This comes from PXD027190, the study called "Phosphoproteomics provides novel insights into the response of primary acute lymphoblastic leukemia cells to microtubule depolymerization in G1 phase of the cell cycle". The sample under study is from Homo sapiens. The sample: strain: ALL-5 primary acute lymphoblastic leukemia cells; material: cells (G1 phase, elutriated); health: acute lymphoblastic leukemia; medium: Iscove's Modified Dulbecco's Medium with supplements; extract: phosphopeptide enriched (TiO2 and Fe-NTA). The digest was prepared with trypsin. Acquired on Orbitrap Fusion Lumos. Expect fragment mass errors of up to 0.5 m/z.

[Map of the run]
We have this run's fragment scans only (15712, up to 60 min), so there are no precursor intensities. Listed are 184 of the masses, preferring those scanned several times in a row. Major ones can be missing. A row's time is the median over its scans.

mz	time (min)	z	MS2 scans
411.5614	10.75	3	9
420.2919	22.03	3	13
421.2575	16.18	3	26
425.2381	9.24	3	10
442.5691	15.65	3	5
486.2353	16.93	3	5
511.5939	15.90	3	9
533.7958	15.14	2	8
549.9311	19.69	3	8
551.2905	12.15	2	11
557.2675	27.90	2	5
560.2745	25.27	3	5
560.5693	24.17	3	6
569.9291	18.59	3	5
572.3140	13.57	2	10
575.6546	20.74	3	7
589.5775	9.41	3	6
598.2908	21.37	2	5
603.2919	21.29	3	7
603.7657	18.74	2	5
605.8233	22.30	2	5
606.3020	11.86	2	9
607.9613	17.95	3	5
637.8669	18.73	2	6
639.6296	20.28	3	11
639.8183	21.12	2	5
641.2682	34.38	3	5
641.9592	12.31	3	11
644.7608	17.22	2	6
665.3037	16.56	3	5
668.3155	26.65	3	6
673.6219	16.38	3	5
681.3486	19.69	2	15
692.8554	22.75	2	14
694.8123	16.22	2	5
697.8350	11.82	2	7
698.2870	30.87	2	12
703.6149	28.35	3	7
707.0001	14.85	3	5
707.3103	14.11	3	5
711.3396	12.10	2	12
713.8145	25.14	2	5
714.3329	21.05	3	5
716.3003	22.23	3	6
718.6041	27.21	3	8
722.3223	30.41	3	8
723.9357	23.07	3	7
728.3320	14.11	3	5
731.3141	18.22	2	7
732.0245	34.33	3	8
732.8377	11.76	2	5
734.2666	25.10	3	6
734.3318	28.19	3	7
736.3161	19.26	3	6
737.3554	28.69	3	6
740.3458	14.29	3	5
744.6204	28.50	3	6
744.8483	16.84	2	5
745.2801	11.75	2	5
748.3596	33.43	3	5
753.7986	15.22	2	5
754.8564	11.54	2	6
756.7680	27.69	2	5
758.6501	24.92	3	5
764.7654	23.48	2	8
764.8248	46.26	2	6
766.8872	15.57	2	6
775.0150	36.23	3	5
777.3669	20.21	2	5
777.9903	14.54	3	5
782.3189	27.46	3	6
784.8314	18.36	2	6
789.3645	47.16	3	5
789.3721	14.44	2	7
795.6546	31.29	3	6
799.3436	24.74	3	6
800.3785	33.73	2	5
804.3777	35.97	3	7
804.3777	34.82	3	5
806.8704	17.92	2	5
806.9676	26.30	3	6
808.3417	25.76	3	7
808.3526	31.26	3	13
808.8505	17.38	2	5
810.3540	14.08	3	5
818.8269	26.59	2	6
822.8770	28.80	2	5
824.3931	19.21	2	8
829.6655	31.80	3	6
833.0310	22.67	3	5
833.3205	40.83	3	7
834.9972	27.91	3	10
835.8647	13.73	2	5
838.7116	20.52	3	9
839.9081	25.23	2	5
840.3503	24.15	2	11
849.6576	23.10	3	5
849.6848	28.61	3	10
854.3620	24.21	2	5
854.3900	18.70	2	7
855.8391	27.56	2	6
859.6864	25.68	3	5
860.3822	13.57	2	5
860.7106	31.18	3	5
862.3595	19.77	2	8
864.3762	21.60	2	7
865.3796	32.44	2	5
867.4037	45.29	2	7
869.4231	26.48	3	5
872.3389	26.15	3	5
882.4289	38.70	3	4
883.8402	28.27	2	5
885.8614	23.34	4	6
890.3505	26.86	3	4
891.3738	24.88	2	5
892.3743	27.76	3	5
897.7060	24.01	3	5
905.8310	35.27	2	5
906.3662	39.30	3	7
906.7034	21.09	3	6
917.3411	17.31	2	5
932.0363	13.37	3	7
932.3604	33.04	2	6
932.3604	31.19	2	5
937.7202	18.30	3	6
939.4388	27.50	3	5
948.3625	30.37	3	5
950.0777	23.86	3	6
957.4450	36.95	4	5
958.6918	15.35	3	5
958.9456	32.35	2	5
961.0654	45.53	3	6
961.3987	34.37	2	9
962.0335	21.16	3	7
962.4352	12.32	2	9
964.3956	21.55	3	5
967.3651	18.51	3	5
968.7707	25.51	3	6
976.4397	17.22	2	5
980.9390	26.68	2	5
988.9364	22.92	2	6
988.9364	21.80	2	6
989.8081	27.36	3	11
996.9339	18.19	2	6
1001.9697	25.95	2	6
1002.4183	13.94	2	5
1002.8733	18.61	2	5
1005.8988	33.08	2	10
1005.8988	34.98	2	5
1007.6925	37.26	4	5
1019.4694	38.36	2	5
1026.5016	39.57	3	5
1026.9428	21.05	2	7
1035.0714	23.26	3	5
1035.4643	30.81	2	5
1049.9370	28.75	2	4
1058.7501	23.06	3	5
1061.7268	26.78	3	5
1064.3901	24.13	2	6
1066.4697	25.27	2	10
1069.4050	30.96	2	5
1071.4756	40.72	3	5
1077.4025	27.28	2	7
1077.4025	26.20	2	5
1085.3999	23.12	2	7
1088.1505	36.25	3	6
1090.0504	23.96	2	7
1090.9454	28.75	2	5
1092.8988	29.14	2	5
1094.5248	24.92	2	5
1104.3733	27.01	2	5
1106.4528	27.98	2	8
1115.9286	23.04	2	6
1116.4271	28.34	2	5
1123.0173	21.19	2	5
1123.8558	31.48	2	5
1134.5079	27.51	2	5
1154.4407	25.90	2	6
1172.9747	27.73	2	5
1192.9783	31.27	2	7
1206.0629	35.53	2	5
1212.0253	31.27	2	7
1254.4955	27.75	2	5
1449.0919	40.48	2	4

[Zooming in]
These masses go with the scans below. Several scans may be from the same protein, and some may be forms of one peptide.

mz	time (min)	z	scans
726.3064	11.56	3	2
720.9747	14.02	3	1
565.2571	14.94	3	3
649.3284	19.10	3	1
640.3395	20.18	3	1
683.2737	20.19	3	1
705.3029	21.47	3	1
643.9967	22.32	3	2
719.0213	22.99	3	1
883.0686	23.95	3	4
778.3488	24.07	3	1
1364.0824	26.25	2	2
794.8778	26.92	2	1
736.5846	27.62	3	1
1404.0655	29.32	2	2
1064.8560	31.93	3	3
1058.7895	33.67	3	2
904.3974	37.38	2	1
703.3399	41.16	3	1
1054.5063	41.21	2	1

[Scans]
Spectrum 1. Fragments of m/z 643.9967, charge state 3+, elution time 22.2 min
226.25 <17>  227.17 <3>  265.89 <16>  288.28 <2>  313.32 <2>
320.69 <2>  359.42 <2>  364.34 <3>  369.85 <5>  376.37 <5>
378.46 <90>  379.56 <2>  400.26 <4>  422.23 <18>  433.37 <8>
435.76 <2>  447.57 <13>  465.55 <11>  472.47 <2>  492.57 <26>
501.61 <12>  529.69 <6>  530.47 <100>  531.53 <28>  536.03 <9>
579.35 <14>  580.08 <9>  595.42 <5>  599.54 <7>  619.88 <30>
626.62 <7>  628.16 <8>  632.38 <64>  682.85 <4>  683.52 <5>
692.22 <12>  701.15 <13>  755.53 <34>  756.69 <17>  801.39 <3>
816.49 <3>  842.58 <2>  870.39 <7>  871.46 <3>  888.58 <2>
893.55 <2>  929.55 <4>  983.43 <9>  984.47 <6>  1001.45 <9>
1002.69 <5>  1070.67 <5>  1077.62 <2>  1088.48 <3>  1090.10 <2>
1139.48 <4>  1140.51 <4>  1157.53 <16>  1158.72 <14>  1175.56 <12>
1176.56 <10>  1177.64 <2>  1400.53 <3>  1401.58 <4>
Proposed peptide: (+229.16)-AMS(+79.97)TTSISSPQPGK(+229.16)
Posterior probability: 70%
Next best: (+229.16)-AMST(+79.97)TSISSPQPGK(+229.16) (15%); (+229.16)-AMSTT(+79.97)SISSPQPGK(+229.16) (10%)
Too few site-determining ions to place the modification firmly.
Assignments (first sequence):
mz,ion
265.89,y3++
376.37,y1
378.46,y5++
422.23,y6++
433.37,y2
465.55,y7++
492.57,b7-H2O++
501.61,b7++
530.47,y3
531.53,y3 iso1
536.03,b8-H2O++
579.35,b9-H2O++
628.16,b10-H2O++
701.15,b11++ or y12-H3PO4++
755.53,y5
756.69,y5 iso1
801.39,b5
842.58,y6
870.39,b6-H2O
871.46,b6-H2O iso1
888.58,b6
929.55,y7
983.43,b7-H2O
984.47,b7-H2O iso1
1001.45,b7
1077.62,b9-H3PO4
1088.48,b8
1157.53,b9-H2O
1158.72,b9-H2O iso1
1175.56,b9
1176.56,b9 iso1
1400.53,b11

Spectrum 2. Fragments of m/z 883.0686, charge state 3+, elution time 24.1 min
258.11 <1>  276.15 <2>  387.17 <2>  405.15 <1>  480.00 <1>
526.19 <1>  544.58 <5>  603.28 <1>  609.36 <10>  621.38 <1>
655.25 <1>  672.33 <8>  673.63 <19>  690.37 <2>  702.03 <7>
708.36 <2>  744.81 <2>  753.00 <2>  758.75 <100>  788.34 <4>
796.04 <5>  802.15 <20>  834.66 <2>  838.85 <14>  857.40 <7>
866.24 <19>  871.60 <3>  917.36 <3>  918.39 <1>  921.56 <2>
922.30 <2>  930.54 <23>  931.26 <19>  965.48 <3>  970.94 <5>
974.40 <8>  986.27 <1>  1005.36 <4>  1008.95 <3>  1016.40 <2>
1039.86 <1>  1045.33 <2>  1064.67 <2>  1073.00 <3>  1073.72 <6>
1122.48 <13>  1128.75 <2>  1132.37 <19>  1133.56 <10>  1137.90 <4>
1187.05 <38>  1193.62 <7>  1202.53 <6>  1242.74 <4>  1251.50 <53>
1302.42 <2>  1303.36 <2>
Proposed peptide: (+229.16)-LEK(+229.16)EEEEGISQESS(+79.97)EEEQ
Posterior probability: 55%
Next best: (+229.16)-LEK(+229.16)EEEEGISQES(+79.97)SEEEQ (45%)
Too few site-determining ions to place the modification firmly.
Assignments (first sequence):
mz,ion
544.58,b5++
603.28,y5-H3PO4
673.63,b7++
702.03,b8++
758.75,b9++
788.34,y6
802.15,b10++
866.24,b11++
917.36,y7
918.39,y7 iso1
930.54,b12++
1008.95,b14-H3PO4++
1045.33,y8
1073.00,b15-H3PO4++
1122.48,b15++
1132.37,y9
1133.56,y9 iso1
1137.90,b16-H3PO4++
1202.53,b17-H3PO4++
1251.50,b17++
1302.42,y11
1303.36,y11 iso1

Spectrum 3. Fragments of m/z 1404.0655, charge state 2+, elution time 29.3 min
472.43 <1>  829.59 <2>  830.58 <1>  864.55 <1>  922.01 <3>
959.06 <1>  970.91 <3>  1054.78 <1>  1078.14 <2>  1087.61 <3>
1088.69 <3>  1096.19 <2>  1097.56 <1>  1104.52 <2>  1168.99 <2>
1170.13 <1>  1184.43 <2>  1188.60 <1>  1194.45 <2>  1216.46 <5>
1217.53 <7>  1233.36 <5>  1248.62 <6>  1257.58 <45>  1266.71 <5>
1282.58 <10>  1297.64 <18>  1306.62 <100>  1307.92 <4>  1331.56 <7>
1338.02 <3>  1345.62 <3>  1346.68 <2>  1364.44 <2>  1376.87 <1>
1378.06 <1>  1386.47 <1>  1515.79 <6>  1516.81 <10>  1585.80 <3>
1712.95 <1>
Proposed peptide: (+229.16)-LEK(+229.16)EEEEGIS(+79.97)QES(+79.97)S(+79.97)EEEQ
Posterior probability: 90%
Assignments:
mz,ion
1087.61,b5
1194.45,y9-H3PO4
1216.46,b6
1217.53,b16-H3PO4++
1233.36,y17++
1257.58,b16-H2O++
1266.71,b16++
1345.62,b7
1346.68,b7 iso1
1364.44,y11-H3PO4
1515.79,b9
1712.95,b11-H3PO4

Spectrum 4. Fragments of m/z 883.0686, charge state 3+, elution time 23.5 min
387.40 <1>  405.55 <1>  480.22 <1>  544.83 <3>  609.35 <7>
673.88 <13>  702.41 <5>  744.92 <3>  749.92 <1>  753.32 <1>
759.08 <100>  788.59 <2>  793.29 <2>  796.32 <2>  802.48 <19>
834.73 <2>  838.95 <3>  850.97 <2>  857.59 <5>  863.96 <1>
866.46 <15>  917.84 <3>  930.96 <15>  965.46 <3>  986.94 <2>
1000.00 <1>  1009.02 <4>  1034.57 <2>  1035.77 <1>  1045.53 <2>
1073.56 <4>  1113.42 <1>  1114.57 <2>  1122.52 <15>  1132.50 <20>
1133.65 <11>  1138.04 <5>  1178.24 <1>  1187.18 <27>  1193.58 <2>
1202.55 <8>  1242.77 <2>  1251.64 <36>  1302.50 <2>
Proposed peptide: (+229.16)-LEK(+229.16)EEEEGISQES(+79.97)SEEEQ
Posterior probability: 55%
Next best: (+229.16)-LEK(+229.16)EEEEGISQESS(+79.97)EEEQ (35%); (+229.16)-LEK(+229.16)EEEEGIS(+79.97)QESSEEEQ (10%)
Too few site-determining ions to place the modification firmly.
Assignments (first sequence):
mz,ion
866.46,b11++
930.96,b12++
965.46,b13-H3PO4++
1034.57,y9-H3PO4
1122.52,b15++
1132.50,y9
1133.65,y9 iso1
1138.04,b16-H3PO4++
1202.55,b17-H3PO4++
1302.50,y11

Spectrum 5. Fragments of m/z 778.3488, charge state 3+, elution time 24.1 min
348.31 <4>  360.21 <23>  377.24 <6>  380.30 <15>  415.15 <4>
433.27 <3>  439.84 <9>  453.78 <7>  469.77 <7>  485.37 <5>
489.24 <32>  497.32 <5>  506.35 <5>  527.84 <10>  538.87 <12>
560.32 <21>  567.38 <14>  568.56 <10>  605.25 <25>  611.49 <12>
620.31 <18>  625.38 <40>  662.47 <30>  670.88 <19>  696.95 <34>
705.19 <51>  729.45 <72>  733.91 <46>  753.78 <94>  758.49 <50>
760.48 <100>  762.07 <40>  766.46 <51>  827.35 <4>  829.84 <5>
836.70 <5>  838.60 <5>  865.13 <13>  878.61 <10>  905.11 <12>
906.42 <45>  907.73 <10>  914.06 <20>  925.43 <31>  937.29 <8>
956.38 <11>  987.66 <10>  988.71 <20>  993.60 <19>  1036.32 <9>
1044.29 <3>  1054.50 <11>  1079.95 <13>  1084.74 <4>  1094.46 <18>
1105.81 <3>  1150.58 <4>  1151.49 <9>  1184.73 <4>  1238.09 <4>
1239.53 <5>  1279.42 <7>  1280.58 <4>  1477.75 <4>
Proposed peptide: (+229.16)-M(+15.99)EVGPFSTGQES(+79.97)PTAENAR
Posterior probability: 98%
Assignments:
mz,ion
360.21,y3
377.24,b1
489.24,y4
506.35,b2
527.84,y9++
560.32,y5
567.38,b9-H2O++
605.25,b3
611.49,y11-H2O++
620.31,y11++
670.88,y12++
705.19,b11++
758.49,y7
838.60,b14-H3PO4++
865.13,y16++
878.61,b14-H2O++ or a6
906.42,b6
914.06,b15-H2O++
925.43,y8
956.38,y9-H3PO4
987.66,b16++
993.60,b7
1054.50,y9
1079.95,b18++
1094.46,b8
1151.49,b9
1239.53,y11
1477.75,b12-H3PO4

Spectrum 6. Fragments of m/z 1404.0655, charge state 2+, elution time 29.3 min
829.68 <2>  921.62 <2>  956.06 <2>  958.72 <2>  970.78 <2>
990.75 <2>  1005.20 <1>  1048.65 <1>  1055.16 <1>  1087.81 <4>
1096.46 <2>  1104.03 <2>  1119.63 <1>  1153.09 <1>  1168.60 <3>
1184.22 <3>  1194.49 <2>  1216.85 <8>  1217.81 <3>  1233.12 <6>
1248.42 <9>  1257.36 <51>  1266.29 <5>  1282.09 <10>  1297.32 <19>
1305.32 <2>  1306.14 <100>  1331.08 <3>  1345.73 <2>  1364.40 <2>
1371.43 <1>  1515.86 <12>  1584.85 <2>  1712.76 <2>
The same precursor as scan 3 and at about the same time. Recurring here: that scan's b5, b6, b7, b9 and y17++.
Proposed peptide: (+229.16)-LEK(+229.16)EEEEGIS(+79.97)QES(+79.97)S(+79.97)EEEQ
Posterior probability: 95%
Assignments:
mz,ion
829.68,b3
921.62,b12-H3PO4++
958.72,b4
970.78,b12++
1087.81,b5
1168.60,y16++
1184.22,y17-H3PO4++
1194.49,y9-H3PO4
1216.85,b6
1233.12,y17++
1282.09,b17-H3PO4++
1345.73,b7
1364.40,y11-H3PO4
1515.86,b9
1584.85,b10-H3PO4

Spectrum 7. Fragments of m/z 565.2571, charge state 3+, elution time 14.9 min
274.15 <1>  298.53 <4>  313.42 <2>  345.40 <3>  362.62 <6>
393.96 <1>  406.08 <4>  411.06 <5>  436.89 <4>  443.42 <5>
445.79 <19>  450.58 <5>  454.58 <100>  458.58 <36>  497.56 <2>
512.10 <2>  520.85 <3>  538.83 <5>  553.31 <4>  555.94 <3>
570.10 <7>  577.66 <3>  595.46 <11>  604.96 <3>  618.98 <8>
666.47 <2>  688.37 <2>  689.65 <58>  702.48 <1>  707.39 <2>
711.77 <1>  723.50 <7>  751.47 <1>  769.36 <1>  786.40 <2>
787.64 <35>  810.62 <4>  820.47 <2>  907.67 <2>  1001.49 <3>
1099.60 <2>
Proposed peptide: (+229.16)-SGS(+79.97)MDPSGAHPSVR
Posterior probability: 80%
Next best: (+229.16)-S(+79.97)GSMDPSGAHPSVR (20%)
Too few site-determining ions to place the modification firmly.
Assignments (first sequence):
mz,ion
298.53,y5++
362.62,y7++
406.08,y8++
443.42,b3-H3PO4
454.58,y9++
458.58,y4
512.10,y10++
570.10,b10-H3PO4++
595.46,y5
618.98,b10++
666.47,y6
689.65,y13++
723.50,y7
787.64,b5
810.62,y8
907.67,y9
1001.49,b9-H3PO4
1099.60,b9

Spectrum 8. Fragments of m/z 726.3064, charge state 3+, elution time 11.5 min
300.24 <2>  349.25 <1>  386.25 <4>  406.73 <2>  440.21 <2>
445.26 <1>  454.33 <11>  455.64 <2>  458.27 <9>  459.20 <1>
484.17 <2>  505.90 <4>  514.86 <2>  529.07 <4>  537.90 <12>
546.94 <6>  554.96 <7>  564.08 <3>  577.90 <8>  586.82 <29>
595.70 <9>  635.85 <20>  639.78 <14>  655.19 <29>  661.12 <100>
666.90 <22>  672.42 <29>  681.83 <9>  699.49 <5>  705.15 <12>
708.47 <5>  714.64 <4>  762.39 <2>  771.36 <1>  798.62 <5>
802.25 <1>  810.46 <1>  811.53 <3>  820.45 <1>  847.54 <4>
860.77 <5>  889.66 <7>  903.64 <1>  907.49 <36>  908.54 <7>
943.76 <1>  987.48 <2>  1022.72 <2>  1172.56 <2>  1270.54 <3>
Proposed peptide: (+229.16)-SS(+79.97)GRSGS(+79.97)M(+15.99)DPSGAHPSVR
Posterior probability: 30%
Next best: (+229.16)-SS(+79.97)GRS(+79.97)GSM(+15.99)DPSGAHPSVR (25%); (+229.16)-S(+79.97)SGRSGS(+79.97)M(+15.99)DPSGAHPSVR (25%); (+229.16)-S(+79.97)SGRS(+79.97)GSM(+15.99)DPSGAHPSVR (20%)
Too few site-determining ions to place the modification firmly.
Assignments (first sequence):
mz,ion
386.25,b2-H3PO4
454.33,y9++
458.27,y4
459.20,y4 iso1
529.07,b8-H3PO4++
586.82,b9-H3PO4++
798.62,y16-H3PO4++
811.53,b14-H3PO4++
847.54,y16++
907.49,y9
908.54,y9 iso1
1172.56,b9-H3PO4
1270.54,b9

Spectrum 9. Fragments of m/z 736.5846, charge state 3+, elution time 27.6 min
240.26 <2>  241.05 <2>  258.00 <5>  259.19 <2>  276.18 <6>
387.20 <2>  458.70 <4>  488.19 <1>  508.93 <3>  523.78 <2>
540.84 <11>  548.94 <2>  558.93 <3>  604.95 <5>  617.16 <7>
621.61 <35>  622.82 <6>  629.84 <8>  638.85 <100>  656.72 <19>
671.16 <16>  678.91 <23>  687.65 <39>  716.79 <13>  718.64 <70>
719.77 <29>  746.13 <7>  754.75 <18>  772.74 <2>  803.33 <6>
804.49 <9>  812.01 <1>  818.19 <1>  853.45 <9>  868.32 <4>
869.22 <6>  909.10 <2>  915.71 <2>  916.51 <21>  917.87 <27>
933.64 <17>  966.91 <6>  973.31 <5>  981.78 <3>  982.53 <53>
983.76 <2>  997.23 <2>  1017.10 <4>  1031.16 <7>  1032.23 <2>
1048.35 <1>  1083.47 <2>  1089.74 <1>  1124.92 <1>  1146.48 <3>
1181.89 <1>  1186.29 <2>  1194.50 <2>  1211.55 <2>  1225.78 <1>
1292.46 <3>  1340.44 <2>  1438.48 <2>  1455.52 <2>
Against scan 3, this peptide measures about 599.38 Da lighter. Shifted by that mass, divided by the ion's charge: that scan's b6 to 617.16 (b3 here), b7 to 746.13 (b4 here), b9 to 916.51 (b6 here), b16++ to 966.91 (b13++ here).
Proposed peptide: (+229.16)-EEEEGIS(+79.97)QES(+79.97)S(+79.97)EEEQ
Posterior probability: 90%
Assignments:
mz,ion
258.00,y2-H2O
276.18,y2
617.16,b3
621.61,b9-H3PO4++
671.16,b9++
746.13,b4
754.75,b10++
803.33,b5
853.45,b12-H3PO4++
868.32,y6
916.51,b6
917.87,b13-H3PO4++
966.91,b13++
982.53,b14-H3PO4++
997.23,y7
1083.47,b7
1211.55,b8
1292.46,y9
1340.44,b9

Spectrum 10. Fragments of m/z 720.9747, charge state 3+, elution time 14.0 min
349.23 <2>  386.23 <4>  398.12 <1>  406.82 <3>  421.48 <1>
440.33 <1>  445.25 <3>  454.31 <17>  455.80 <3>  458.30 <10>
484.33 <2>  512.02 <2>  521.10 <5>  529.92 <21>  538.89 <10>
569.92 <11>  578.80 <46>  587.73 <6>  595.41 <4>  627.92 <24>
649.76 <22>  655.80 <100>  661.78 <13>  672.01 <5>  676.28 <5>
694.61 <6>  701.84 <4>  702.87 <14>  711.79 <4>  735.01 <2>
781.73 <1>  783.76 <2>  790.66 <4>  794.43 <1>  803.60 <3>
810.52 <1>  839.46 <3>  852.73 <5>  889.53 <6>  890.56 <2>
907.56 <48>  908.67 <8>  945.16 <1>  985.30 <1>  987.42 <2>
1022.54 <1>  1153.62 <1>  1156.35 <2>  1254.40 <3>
Proposed peptide: (+229.16)-SS(+79.97)GRSGS(+79.97)MDPSGAHPSVR
Posterior probability: 30%
Next best: (+229.16)-S(+79.97)SGRSGS(+79.97)MDPSGAHPSVR (25%); (+229.16)-SS(+79.97)GRS(+79.97)GSMDPSGAHPSVR (20%); (+229.16)-S(+79.97)SGRS(+79.97)GSMDPSGAHPSVR (15%)
Too few site-determining ions to place the modification firmly.
Assignments (first sequence):
mz,ion
386.23,b2-H3PO4
445.25,y9-H2O++
454.31,y9++
455.80,b7-H3PO4++
458.30,y4
484.33,b2
578.80,b9-H3PO4++
595.41,y5
627.92,b9++
676.28,b10++
790.66,y16-H3PO4++
803.60,b14-H3PO4++
839.46,y16++
852.73,b14++
889.53,y9-H2O
890.56,y9-H2O iso1
907.56,y9
908.67,y9 iso1
1022.54,y10
1153.62,y11
1254.40,b9

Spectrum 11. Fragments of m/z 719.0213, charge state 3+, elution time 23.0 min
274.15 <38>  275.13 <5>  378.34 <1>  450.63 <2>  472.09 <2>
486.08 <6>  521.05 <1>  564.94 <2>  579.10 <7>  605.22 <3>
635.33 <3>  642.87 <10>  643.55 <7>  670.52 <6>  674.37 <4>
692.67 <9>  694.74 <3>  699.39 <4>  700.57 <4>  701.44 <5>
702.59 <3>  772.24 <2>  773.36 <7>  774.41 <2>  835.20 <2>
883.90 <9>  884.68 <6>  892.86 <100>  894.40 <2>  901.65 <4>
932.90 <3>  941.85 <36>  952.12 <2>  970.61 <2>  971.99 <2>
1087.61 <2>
Proposed peptide: (+229.16)-RGALQGSAWQVS(+79.97)SEDVR
Posterior probability: 80%
Next best: (+229.16)-RGALQGSAWQVSS(+79.97)EDVR (20%)
Too few site-determining ions to place the modification firmly.
Assignments (first sequence):
mz,ion
274.15,y2
579.10,b9++
605.22,y5
642.87,b10++
674.37,y6-H3PO4
692.67,b11++
773.36,y7-H3PO4
774.41,y7-H3PO4 iso1
883.90,b14++
892.86,b15-H3PO4++
941.85,b15++ or b16-H3PO4++
970.61,b8
1087.61,y9-H3PO4

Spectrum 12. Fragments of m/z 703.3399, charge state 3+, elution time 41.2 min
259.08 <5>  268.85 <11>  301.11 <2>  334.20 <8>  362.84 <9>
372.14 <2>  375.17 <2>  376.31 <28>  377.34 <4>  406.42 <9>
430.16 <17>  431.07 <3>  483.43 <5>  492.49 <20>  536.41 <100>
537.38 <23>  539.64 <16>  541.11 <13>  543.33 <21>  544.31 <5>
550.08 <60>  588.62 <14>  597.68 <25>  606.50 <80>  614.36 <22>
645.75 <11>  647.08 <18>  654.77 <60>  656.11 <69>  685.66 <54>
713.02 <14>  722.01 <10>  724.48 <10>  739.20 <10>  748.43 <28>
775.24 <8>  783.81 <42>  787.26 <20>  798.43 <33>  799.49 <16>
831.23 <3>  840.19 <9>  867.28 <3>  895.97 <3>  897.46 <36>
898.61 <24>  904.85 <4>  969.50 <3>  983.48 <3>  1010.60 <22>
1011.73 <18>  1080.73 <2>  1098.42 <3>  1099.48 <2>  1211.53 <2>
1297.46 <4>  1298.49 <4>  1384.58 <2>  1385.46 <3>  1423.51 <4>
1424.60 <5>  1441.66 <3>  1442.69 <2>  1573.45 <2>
Proposed peptide: (+229.16)-Y(+79.97)NPNVLPVQC(+57.02)T(+79.97)GK(+229.16)
Posterior probability: 90%
Assignments:
mz,ion
376.31,y1
377.34,y1 iso1
492.49,y6-H2O++
550.08,y7++
606.50,y8++
614.36,y3
647.08,y9-H2O++
656.11,y9++
713.02,y10++
798.43,b4
799.49,b4 iso1
897.46,b5
898.61,b5 iso1
983.48,y6-H2O
1010.60,b6

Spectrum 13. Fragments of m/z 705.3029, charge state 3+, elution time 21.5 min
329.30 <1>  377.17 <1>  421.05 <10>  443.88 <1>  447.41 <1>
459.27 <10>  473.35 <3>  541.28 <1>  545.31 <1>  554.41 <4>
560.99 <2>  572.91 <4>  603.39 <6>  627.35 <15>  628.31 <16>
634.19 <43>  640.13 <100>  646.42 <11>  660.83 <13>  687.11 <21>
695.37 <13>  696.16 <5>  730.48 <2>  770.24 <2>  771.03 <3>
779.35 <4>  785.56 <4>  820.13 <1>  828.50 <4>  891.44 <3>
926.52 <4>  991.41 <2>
Proposed peptide: (+229.16)-GGDVS(+79.97)PSPYSSSS(+79.97)WRR
Posterior probability: 20%
Next best: (+229.16)-GGDVS(+79.97)PSPYSSS(+79.97)SWRR (20%); (+229.16)-GGDVS(+79.97)PSPYSS(+79.97)SSWRR (15%); (+229.16)-GGDVS(+79.97)PSPYS(+79.97)SSSWRR (15%)
Too few site-determining ions to place the modification firmly.
Assignments (first sequence):
mz,ion
459.27,b3
473.35,y7++
554.41,y9-H3PO4++
603.39,y9++
627.35,b5-H3PO4
646.42,y11-H3PO4++
687.11,y11-NH3++
695.37,y11++
828.50,y13++
891.44,b7-H2O

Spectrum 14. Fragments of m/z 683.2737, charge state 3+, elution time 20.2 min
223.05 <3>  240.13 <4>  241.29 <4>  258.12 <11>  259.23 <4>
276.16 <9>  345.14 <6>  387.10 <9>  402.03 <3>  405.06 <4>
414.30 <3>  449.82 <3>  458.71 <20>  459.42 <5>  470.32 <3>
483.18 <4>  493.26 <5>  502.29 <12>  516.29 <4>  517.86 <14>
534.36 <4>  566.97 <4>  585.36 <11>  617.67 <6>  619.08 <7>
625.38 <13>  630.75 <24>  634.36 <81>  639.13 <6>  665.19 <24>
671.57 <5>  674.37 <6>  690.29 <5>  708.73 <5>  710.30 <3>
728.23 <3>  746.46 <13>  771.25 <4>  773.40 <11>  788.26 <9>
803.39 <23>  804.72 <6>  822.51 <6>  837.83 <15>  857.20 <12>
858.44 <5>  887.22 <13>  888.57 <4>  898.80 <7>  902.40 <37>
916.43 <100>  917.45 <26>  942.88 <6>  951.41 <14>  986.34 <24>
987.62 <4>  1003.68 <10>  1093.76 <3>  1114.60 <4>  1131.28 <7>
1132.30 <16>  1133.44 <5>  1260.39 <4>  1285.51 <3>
Against scan 9, this peptide measures about 159.93 Da lighter. Shared peaks include scan 9's b4, b5, b6 and y2. Shifted by that mass, divided by the ion's charge: that scan's b10++ to 674.37, b13++ to 887.22, y9 to 1132.30.
Proposed peptide: (+229.16)-EEEEGISQESS(+79.97)EEEQ
Posterior probability: 65%
Next best: (+229.16)-EEEEGISQES(+79.97)SEEEQ (30%)
Too few site-determining ions to place the modification firmly.
Assignments (first sequence):
mz,ion
258.12,y2-H2O
276.16,y2
387.10,y3-H2O
405.06,y3
458.71,b6++
470.32,b2-H2O
502.29,b7++
516.29,y4-H2O
534.36,y4
630.75,b9++
665.19,b10-H2O++
674.37,b10++
690.29,y6-H3PO4
746.46,b4
771.25,y6-NH3
773.40,b12-H3PO4++
788.26,y6
803.39,b5
822.51,b12++
837.83,b13-H3PO4++
887.22,b13++
902.40,b14-H3PO4++
916.43,b6
951.41,b14++
1003.68,b7
1132.30,y9
1133.44,y9 iso1
1285.51,y11-NH3

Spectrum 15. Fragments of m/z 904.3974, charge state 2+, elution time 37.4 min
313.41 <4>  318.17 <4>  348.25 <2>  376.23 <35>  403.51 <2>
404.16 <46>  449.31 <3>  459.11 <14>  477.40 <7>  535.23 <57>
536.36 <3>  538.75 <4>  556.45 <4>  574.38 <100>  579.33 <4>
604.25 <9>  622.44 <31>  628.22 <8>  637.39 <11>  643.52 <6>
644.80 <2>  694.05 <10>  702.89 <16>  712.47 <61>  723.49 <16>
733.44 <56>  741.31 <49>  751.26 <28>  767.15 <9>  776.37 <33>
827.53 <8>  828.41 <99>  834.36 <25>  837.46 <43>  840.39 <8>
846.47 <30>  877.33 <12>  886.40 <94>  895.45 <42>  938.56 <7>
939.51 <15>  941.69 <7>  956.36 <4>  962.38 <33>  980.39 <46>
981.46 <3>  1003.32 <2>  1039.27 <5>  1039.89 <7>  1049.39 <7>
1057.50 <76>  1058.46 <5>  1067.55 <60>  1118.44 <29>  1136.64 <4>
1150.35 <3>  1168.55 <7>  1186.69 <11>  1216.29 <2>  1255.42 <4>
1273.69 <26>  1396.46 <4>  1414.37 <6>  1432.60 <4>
Proposed peptide: (+229.16)-Y(+79.97)S(+79.97)TY(+79.97)HIPTK(+229.16)
Posterior probability: 65%
Next best: (+229.16)-YS(+79.97)T(+79.97)Y(+79.97)HIPTK(+229.16) (20%); (+229.16)-Y(+79.97)ST(+79.97)Y(+79.97)HIPTK(+229.16) (10%)
Too few site-determining ions to place the modification firmly.
Assignments (first sequence):
mz,ion
376.23,y1
477.40,y2
556.45,y3-H2O
574.38,y3
643.52,b3-H3PO4
741.31,b3
886.40,b4-H3PO4
895.45,p-H2O++
956.36,a4
1049.39,y6-H2O
1067.55,y6
1136.64,b6-H3PO4
1168.55,y7
1216.29,b6-H2O
1414.37,b8-H2O
1432.60,b8

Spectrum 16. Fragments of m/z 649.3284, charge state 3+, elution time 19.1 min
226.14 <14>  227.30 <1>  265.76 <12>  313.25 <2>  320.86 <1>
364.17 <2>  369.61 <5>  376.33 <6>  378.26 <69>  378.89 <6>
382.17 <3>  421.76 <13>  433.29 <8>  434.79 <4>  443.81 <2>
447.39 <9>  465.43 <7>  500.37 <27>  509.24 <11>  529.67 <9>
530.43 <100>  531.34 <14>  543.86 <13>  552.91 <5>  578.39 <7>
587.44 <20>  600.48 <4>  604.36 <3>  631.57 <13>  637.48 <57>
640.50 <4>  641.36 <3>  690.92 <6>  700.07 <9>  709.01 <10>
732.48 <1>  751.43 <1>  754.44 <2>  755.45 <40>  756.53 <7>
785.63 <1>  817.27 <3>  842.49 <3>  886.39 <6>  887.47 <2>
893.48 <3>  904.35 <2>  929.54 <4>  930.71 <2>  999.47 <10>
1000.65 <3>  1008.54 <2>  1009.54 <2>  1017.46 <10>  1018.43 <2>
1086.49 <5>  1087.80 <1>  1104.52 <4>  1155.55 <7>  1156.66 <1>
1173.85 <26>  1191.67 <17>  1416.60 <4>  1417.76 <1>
Proposed peptide: (+229.16)-AM(+15.99)S(+79.97)TTSISSPQPGK(+229.16)
Posterior probability: 65%
Next best: (+229.16)-AM(+15.99)ST(+79.97)TSISSPQPGK(+229.16) (20%); (+229.16)-AM(+15.99)STT(+79.97)SISSPQPGK(+229.16) (10%)
Too few site-determining ions to place the modification firmly.
Assignments (first sequence):
mz,ion
265.76,y3++
376.33,y1
378.26,y5++
421.76,y6++
433.29,y2
465.43,y7++
500.37,b7-H2O++
509.24,b7++
530.43,y3
531.34,y3 iso1
543.86,b8-H2O++
552.91,b8++
587.44,b9-H2O++
640.50,y4-H2O
700.07,b11-H2O++
709.01,b11++
755.45,y5
756.53,y5 iso1
817.27,b5
842.49,y6
886.39,b6-H2O
887.47,b6-H2O iso1
904.35,b6
929.54,y7
930.71,y7 iso1
999.47,b7-H2O
1000.65,b7-H2O iso1
1017.46,b7
1018.43,b7 iso1
1086.49,b8-H2O
1104.52,b8
1191.67,b9
1416.60,b11
1417.76,b11 iso1

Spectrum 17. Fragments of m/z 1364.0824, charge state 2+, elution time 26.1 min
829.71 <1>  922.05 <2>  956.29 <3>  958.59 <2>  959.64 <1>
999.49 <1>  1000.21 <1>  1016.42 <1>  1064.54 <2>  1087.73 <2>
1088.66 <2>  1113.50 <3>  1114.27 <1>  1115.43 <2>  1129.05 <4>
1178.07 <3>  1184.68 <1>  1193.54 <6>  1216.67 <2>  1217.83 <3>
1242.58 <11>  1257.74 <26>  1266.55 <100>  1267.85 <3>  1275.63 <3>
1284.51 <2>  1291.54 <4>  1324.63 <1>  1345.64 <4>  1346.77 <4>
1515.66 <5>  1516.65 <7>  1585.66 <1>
Proposed peptide: (+229.16)-LEK(+229.16)EEEEGIS(+79.97)QES(+79.97)SEEEQ
Posterior probability: 35%
Next best: (+229.16)-LEK(+229.16)EEEEGIS(+79.97)QESS(+79.97)EEEQ (30%); (+229.16)-LEK(+229.16)EEEEGISQES(+79.97)S(+79.97)EEEQ (25%)
Too few site-determining ions to place the modification firmly.
Assignments (first sequence):
mz,ion
1087.73,b5
1088.66,b5 iso1
1216.67,b6
1284.51,y11-H3PO4
1345.64,b7
1515.66,b9

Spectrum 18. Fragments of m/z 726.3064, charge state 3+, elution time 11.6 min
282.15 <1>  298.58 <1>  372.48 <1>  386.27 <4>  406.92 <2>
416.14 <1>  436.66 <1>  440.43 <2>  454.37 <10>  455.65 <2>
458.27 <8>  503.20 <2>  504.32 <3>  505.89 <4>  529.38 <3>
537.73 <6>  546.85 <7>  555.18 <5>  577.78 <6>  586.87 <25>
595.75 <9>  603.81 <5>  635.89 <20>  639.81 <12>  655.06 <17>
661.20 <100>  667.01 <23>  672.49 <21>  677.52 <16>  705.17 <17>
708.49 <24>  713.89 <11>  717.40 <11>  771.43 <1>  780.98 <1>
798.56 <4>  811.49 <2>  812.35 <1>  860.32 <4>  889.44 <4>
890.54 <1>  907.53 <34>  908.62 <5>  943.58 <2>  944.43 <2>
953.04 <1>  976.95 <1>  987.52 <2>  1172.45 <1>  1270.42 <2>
Proposed peptide: (+229.16)-SS(+79.97)GRSGS(+79.97)M(+15.99)DPSGAHPSVR
Posterior probability: 35%
Next best: (+229.16)-SSGRS(+79.97)GS(+79.97)M(+15.99)DPSGAHPSVR (20%); (+229.16)-SS(+79.97)GRS(+79.97)GSM(+15.99)DPSGAHPSVR (20%); (+229.16)-S(+79.97)SGRSGS(+79.97)M(+15.99)DPSGAHPSVR (10%)
Too few site-determining ions to place the modification firmly.
Assignments (first sequence):
mz,ion
386.27,b2-H3PO4
454.37,y9++
455.65,b7-H3PO4++
458.27,y4
529.38,b8-H3PO4++
586.87,b9-H3PO4++
798.56,y16-H3PO4++
811.49,b14-H3PO4++
889.44,y9-H2O
890.54,y9-H2O iso1
907.53,y9
908.62,y9 iso1
1172.45,b9-H3PO4

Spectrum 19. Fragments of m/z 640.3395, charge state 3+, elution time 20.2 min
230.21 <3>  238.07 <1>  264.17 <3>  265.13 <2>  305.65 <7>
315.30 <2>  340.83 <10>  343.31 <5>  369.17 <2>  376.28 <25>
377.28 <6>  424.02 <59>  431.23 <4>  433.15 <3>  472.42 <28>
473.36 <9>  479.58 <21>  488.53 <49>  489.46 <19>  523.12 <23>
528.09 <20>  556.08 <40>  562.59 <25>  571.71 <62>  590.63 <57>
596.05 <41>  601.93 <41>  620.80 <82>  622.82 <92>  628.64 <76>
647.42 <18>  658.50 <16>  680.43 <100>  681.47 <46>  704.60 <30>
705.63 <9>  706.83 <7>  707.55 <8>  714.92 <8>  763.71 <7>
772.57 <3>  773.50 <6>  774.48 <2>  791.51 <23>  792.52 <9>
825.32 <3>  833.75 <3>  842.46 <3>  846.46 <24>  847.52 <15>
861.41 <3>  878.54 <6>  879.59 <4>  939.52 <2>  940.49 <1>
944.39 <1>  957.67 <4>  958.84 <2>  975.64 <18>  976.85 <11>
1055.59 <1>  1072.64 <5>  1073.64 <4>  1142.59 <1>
Proposed peptide: (+229.16)-IEHAPS(+79.97)PSSGGTLK(+229.16)
Posterior probability: 95%
Assignments:
mz,ion
315.30,a1
340.83,b4++
343.31,b1
376.28,y1
377.28,y1 iso1
424.02,b6-H3PO4++
479.58,y8-H2O++
488.53,y8++
523.12,y9-H3PO4++
556.08,b8-H2O++
571.71,y9++ or y10-H3PO4++
590.63,y3
620.80,y10++
647.42,y4
680.43,b4
681.47,b4 iso1
704.60,y5
705.63,y5 iso1
772.57,b13++
773.50,y6-H2O
791.51,y6
792.52,y6 iso1
846.46,b6-H3PO4
847.52,b6-H3PO4 iso1
878.54,y7
879.59,y7 iso1
957.67,y8-H2O
958.84,y8-H2O iso1
975.64,y8
1142.59,y9

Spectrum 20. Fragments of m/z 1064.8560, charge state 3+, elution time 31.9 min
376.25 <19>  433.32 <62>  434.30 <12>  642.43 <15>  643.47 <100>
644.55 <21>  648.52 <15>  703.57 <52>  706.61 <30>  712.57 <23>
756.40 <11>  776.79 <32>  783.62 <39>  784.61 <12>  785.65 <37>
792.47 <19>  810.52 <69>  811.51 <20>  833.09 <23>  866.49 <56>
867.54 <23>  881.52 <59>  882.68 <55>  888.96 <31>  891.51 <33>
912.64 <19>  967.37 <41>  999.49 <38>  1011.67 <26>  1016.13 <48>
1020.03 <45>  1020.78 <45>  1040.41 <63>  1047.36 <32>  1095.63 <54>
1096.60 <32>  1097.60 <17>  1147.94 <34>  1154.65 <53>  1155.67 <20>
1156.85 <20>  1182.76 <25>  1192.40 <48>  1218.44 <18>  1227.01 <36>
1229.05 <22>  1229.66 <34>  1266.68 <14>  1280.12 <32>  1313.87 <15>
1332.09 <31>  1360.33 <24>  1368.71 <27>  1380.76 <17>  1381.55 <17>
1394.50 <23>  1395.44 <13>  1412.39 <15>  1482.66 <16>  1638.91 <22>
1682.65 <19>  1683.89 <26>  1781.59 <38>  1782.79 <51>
Proposed peptide: (+229.16)-IC(+57.02)SIYTQSGENSLVQEGSEAS(+79.97)PIGK(+229.16)
Posterior probability: 99%
Assignments:
mz,ion
376.25,y1
433.32,y2
434.30,y2 iso1
642.43,y10++
643.47,y4
644.55,y4 iso1
703.57,b4
706.61,y11++
712.57,y5-H3PO4
783.62,y6-H3PO4
784.61,y6-H3PO4 iso1
785.65,b12++
792.47,y5-H2O
810.52,y5
811.51,y5 iso1
833.09,b13-H2O++
866.49,b5
867.54,b5 iso1
881.52,y6
891.51,b14++
912.64,y7-H3PO4
1020.03,b16++
1095.63,b7
1096.60,b7 iso1
1097.60,y8
1154.65,y9
1155.67,y9 iso1
1156.85,b19++
1182.76,b8
1192.40,b20++
1266.68,b21-H2O++ or y10-NH3
1313.87,y11-H3PO4
1360.33,b24-H3PO4++
1368.71,b10
1380.76,b23++
1482.66,b11

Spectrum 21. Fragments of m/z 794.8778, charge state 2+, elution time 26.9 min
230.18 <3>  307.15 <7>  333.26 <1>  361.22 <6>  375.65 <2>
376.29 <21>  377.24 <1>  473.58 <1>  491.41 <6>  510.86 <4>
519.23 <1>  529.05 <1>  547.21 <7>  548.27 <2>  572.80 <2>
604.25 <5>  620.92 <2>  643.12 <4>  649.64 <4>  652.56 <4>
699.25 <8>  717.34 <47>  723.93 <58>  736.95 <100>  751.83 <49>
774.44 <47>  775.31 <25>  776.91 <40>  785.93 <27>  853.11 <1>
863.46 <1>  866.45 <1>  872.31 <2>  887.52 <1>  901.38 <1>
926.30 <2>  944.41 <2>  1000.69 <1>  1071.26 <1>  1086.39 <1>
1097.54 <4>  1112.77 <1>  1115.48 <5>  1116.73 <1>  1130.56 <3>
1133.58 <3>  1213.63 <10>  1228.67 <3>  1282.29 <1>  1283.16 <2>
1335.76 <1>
Proposed peptide: (+229.16)-MWGTS(+79.97)PEDK(+229.16)
Posterior probability: 98%
Assignments:
mz,ion
361.22,b1
376.29,y1
377.24,y1 iso1
491.41,y2
547.21,b2
548.27,b2 iso1
604.25,b3
699.25,y4-H2O
717.34,y4
774.44,b5-H3PO4
775.31,b5-H3PO4 iso1
785.93,p-H2O++
887.52,y6-H3PO4
944.41,y7-H3PO4
1115.48,b8-H3PO4
1130.56,y8-H3PO4
1213.63,b8
1228.67,y8

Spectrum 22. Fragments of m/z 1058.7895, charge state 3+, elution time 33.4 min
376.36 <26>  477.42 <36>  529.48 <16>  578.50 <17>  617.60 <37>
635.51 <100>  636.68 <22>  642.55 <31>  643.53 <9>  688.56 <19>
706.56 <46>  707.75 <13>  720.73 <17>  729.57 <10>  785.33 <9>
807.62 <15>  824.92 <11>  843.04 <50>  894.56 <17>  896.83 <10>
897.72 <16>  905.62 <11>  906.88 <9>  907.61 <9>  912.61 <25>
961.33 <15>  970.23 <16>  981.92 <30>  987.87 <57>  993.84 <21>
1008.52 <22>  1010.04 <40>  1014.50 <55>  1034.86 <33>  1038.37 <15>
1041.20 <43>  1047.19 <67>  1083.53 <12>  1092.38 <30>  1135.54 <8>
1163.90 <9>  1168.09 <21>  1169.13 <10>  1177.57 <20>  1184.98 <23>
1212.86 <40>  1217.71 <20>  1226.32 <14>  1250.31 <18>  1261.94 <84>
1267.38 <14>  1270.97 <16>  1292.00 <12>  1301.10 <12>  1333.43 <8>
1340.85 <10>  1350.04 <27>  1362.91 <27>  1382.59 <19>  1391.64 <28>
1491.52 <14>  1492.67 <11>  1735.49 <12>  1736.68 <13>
Proposed peptide: (+229.16)-ALDISLS(+79.97)S(+79.97)GEEDEGDEEDSTAGTTK(+229.16)
Posterior probability: 40%
Next best: (+229.16)-ALDIS(+79.97)LS(+79.97)SGEEDEGDEEDSTAGTTK(+229.16) (40%); (+229.16)-ALDIS(+79.97)LSS(+79.97)GEEDEGDEEDSTAGTTK(+229.16) (15%)
Too few site-determining ions to place the modification firmly.
Assignments (first sequence):
mz,ion
376.36,y1
477.42,y2
529.48,b3
578.50,y3
635.51,y4
636.68,y4 iso1
642.55,b4
643.53,b4 iso1
688.56,y5-H2O
706.56,y5
707.75,y5 iso1
720.73,y12++
729.57,b5
785.33,y13++
807.62,y6
894.56,y7
896.83,b14++
905.62,b15-H3PO4++
906.88,y15++
970.23,b16-H3PO4++
1010.04,b16-H2O++
1034.86,b17-H3PO4++ or y18-H3PO4++
1083.53,y18++ or b17++
1092.38,b18-H3PO4++
1135.54,b19-H3PO4++
1250.31,b22-H3PO4++
1261.94,b21-H2O++
1267.38,y21++
1270.97,b21++
1340.85,b23-H2O++

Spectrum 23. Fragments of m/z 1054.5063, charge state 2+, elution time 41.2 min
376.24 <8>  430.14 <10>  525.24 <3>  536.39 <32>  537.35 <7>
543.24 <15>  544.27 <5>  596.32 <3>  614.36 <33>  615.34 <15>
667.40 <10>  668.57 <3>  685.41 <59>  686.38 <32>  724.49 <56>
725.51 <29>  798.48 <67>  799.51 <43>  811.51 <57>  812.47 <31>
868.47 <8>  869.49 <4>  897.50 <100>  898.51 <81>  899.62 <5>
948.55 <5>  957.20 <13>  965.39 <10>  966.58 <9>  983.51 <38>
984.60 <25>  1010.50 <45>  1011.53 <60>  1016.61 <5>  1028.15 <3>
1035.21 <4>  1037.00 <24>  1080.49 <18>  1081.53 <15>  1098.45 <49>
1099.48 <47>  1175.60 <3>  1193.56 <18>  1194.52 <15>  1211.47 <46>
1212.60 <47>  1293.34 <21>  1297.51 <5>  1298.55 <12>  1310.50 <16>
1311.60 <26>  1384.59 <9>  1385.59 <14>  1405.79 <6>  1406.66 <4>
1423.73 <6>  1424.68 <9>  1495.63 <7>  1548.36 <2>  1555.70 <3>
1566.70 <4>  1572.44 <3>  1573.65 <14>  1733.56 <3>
Same neutral mass as scan 12, in a different charge state and at about the same time. The peaks in common include that scan's b4, b5, b6, y1 and y3.
Proposed peptide: (+229.16)-Y(+79.97)NPNVLPVQC(+57.02)T(+79.97)GK(+229.16)
Posterior probability: 95%
Assignments:
mz,ion
376.24,y1
596.32,y3-H2O
614.36,y3
615.34,y3 iso1
667.40,b3-NH3
668.57,b3-NH3 iso1
798.48,b4
799.51,b4 iso1
897.50,b5
1010.50,b6
1080.49,y7-H2O
1081.53,y7-H2O iso1
1098.45,y7
1193.56,y8-H2O
1194.52,y8-H2O iso1
1211.47,y8
1212.60,y9-H3PO4
1310.50,y9
1423.73,y11-H3PO4
1424.68,y10

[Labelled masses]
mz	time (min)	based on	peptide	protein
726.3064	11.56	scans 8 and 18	(+229.16)-SS(+79.97)GRSGS(+79.97)M(+15.99)DPSGAHPSVR (site uncertain)	KHDRBS1
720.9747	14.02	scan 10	(+229.16)-SS(+79.97)GRSGS(+79.97)MDPSGAHPSVR (site uncertain)	KHDRBS1
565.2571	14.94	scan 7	(+229.16)-SGS(+79.97)MDPSGAHPSVR (site uncertain)	KHDRBS1
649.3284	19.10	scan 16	(+229.16)-AM(+15.99)S(+79.97)TTSISSPQPGK(+229.16) (site uncertain)	DBNL
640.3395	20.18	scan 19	(+229.16)-IEHAPS(+79.97)PSSGGTLK(+229.16)	CDK13
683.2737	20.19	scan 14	(+229.16)-EEEEGISQESS(+79.97)EEEQ (site uncertain)	HMGA1
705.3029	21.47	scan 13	(+229.16)-GGDVS(+79.97)PSPYSSSS(+79.97)WRR (only a guess)	CDK13, if the peptide is right
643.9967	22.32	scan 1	(+229.16)-AMS(+79.97)TTSISSPQPGK(+229.16) (site uncertain)	DBNL
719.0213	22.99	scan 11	(+229.16)-RGALQGSAWQVS(+79.97)SEDVR (site uncertain)	LAS1L
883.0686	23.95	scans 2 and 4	(+229.16)-LEK(+229.16)EEEEGISQESS(+79.97)EEEQ (site uncertain)	HMGA1
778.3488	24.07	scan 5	(+229.16)-M(+15.99)EVGPFSTGQES(+79.97)PTAENAR	LAS1L
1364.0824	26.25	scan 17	(+229.16)-LEK(+229.16)EEEEGIS(+79.97)QES(+79.97)SEEEQ (site uncertain)	HMGA1
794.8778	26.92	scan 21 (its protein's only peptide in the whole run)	(+229.16)-MWGTS(+79.97)PEDK(+229.16)	PCIF1 (rests on one peptide)
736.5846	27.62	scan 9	(+229.16)-EEEEGIS(+79.97)QES(+79.97)S(+79.97)EEEQ	HMGA1
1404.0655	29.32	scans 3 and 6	(+229.16)-LEK(+229.16)EEEEGIS(+79.97)QES(+79.97)S(+79.97)EEEQ	HMGA1
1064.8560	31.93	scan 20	(+229.16)-IC(+57.02)SIYTQSGENSLVQEGSEAS(+79.97)PIGK(+229.16)	LAS1L
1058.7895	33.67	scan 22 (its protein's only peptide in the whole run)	(+229.16)-ALDISLS(+79.97)S(+79.97)GEEDEGDEEDSTAGTTK(+229.16) (site uncertain)	FTSJ3 (rests on one peptide)
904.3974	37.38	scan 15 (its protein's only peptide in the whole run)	(+229.16)-Y(+79.97)S(+79.97)TY(+79.97)HIPTK(+229.16) (site uncertain)	TTN (rests on one peptide)
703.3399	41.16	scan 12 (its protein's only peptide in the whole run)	(+229.16)-Y(+79.97)NPNVLPVQC(+57.02)T(+79.97)GK(+229.16)	ATP1B1 (rests on one peptide)
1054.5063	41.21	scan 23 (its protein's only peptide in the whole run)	(+229.16)-Y(+79.97)NPNVLPVQC(+57.02)T(+79.97)GK(+229.16)	ATP1B1 (rests on one peptide)

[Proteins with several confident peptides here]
- Scans 2, 3, 4, 6, 9, 14 and 17: 2 peptides of High mobility group protein HMG-I/HMG-Y (HMGA1, P17096). These scans cover residues 90-107 of its 107 residues.
- Scans 5, 11 and 20: 3 peptides of Ribosomal biogenesis protein LAS1L (LAS1L, Q9Y4W2). These scans cover residues 503-527, 606-624 and 630-646 of its 734 residues.
- Scans 7, 8, 10 and 18: 2 peptides of KH domain-containing, RNA-binding, signal transduction-associated protein 1 (KHDRBS1, Q07666). These scans cover residues 14-31 of its 443 residues.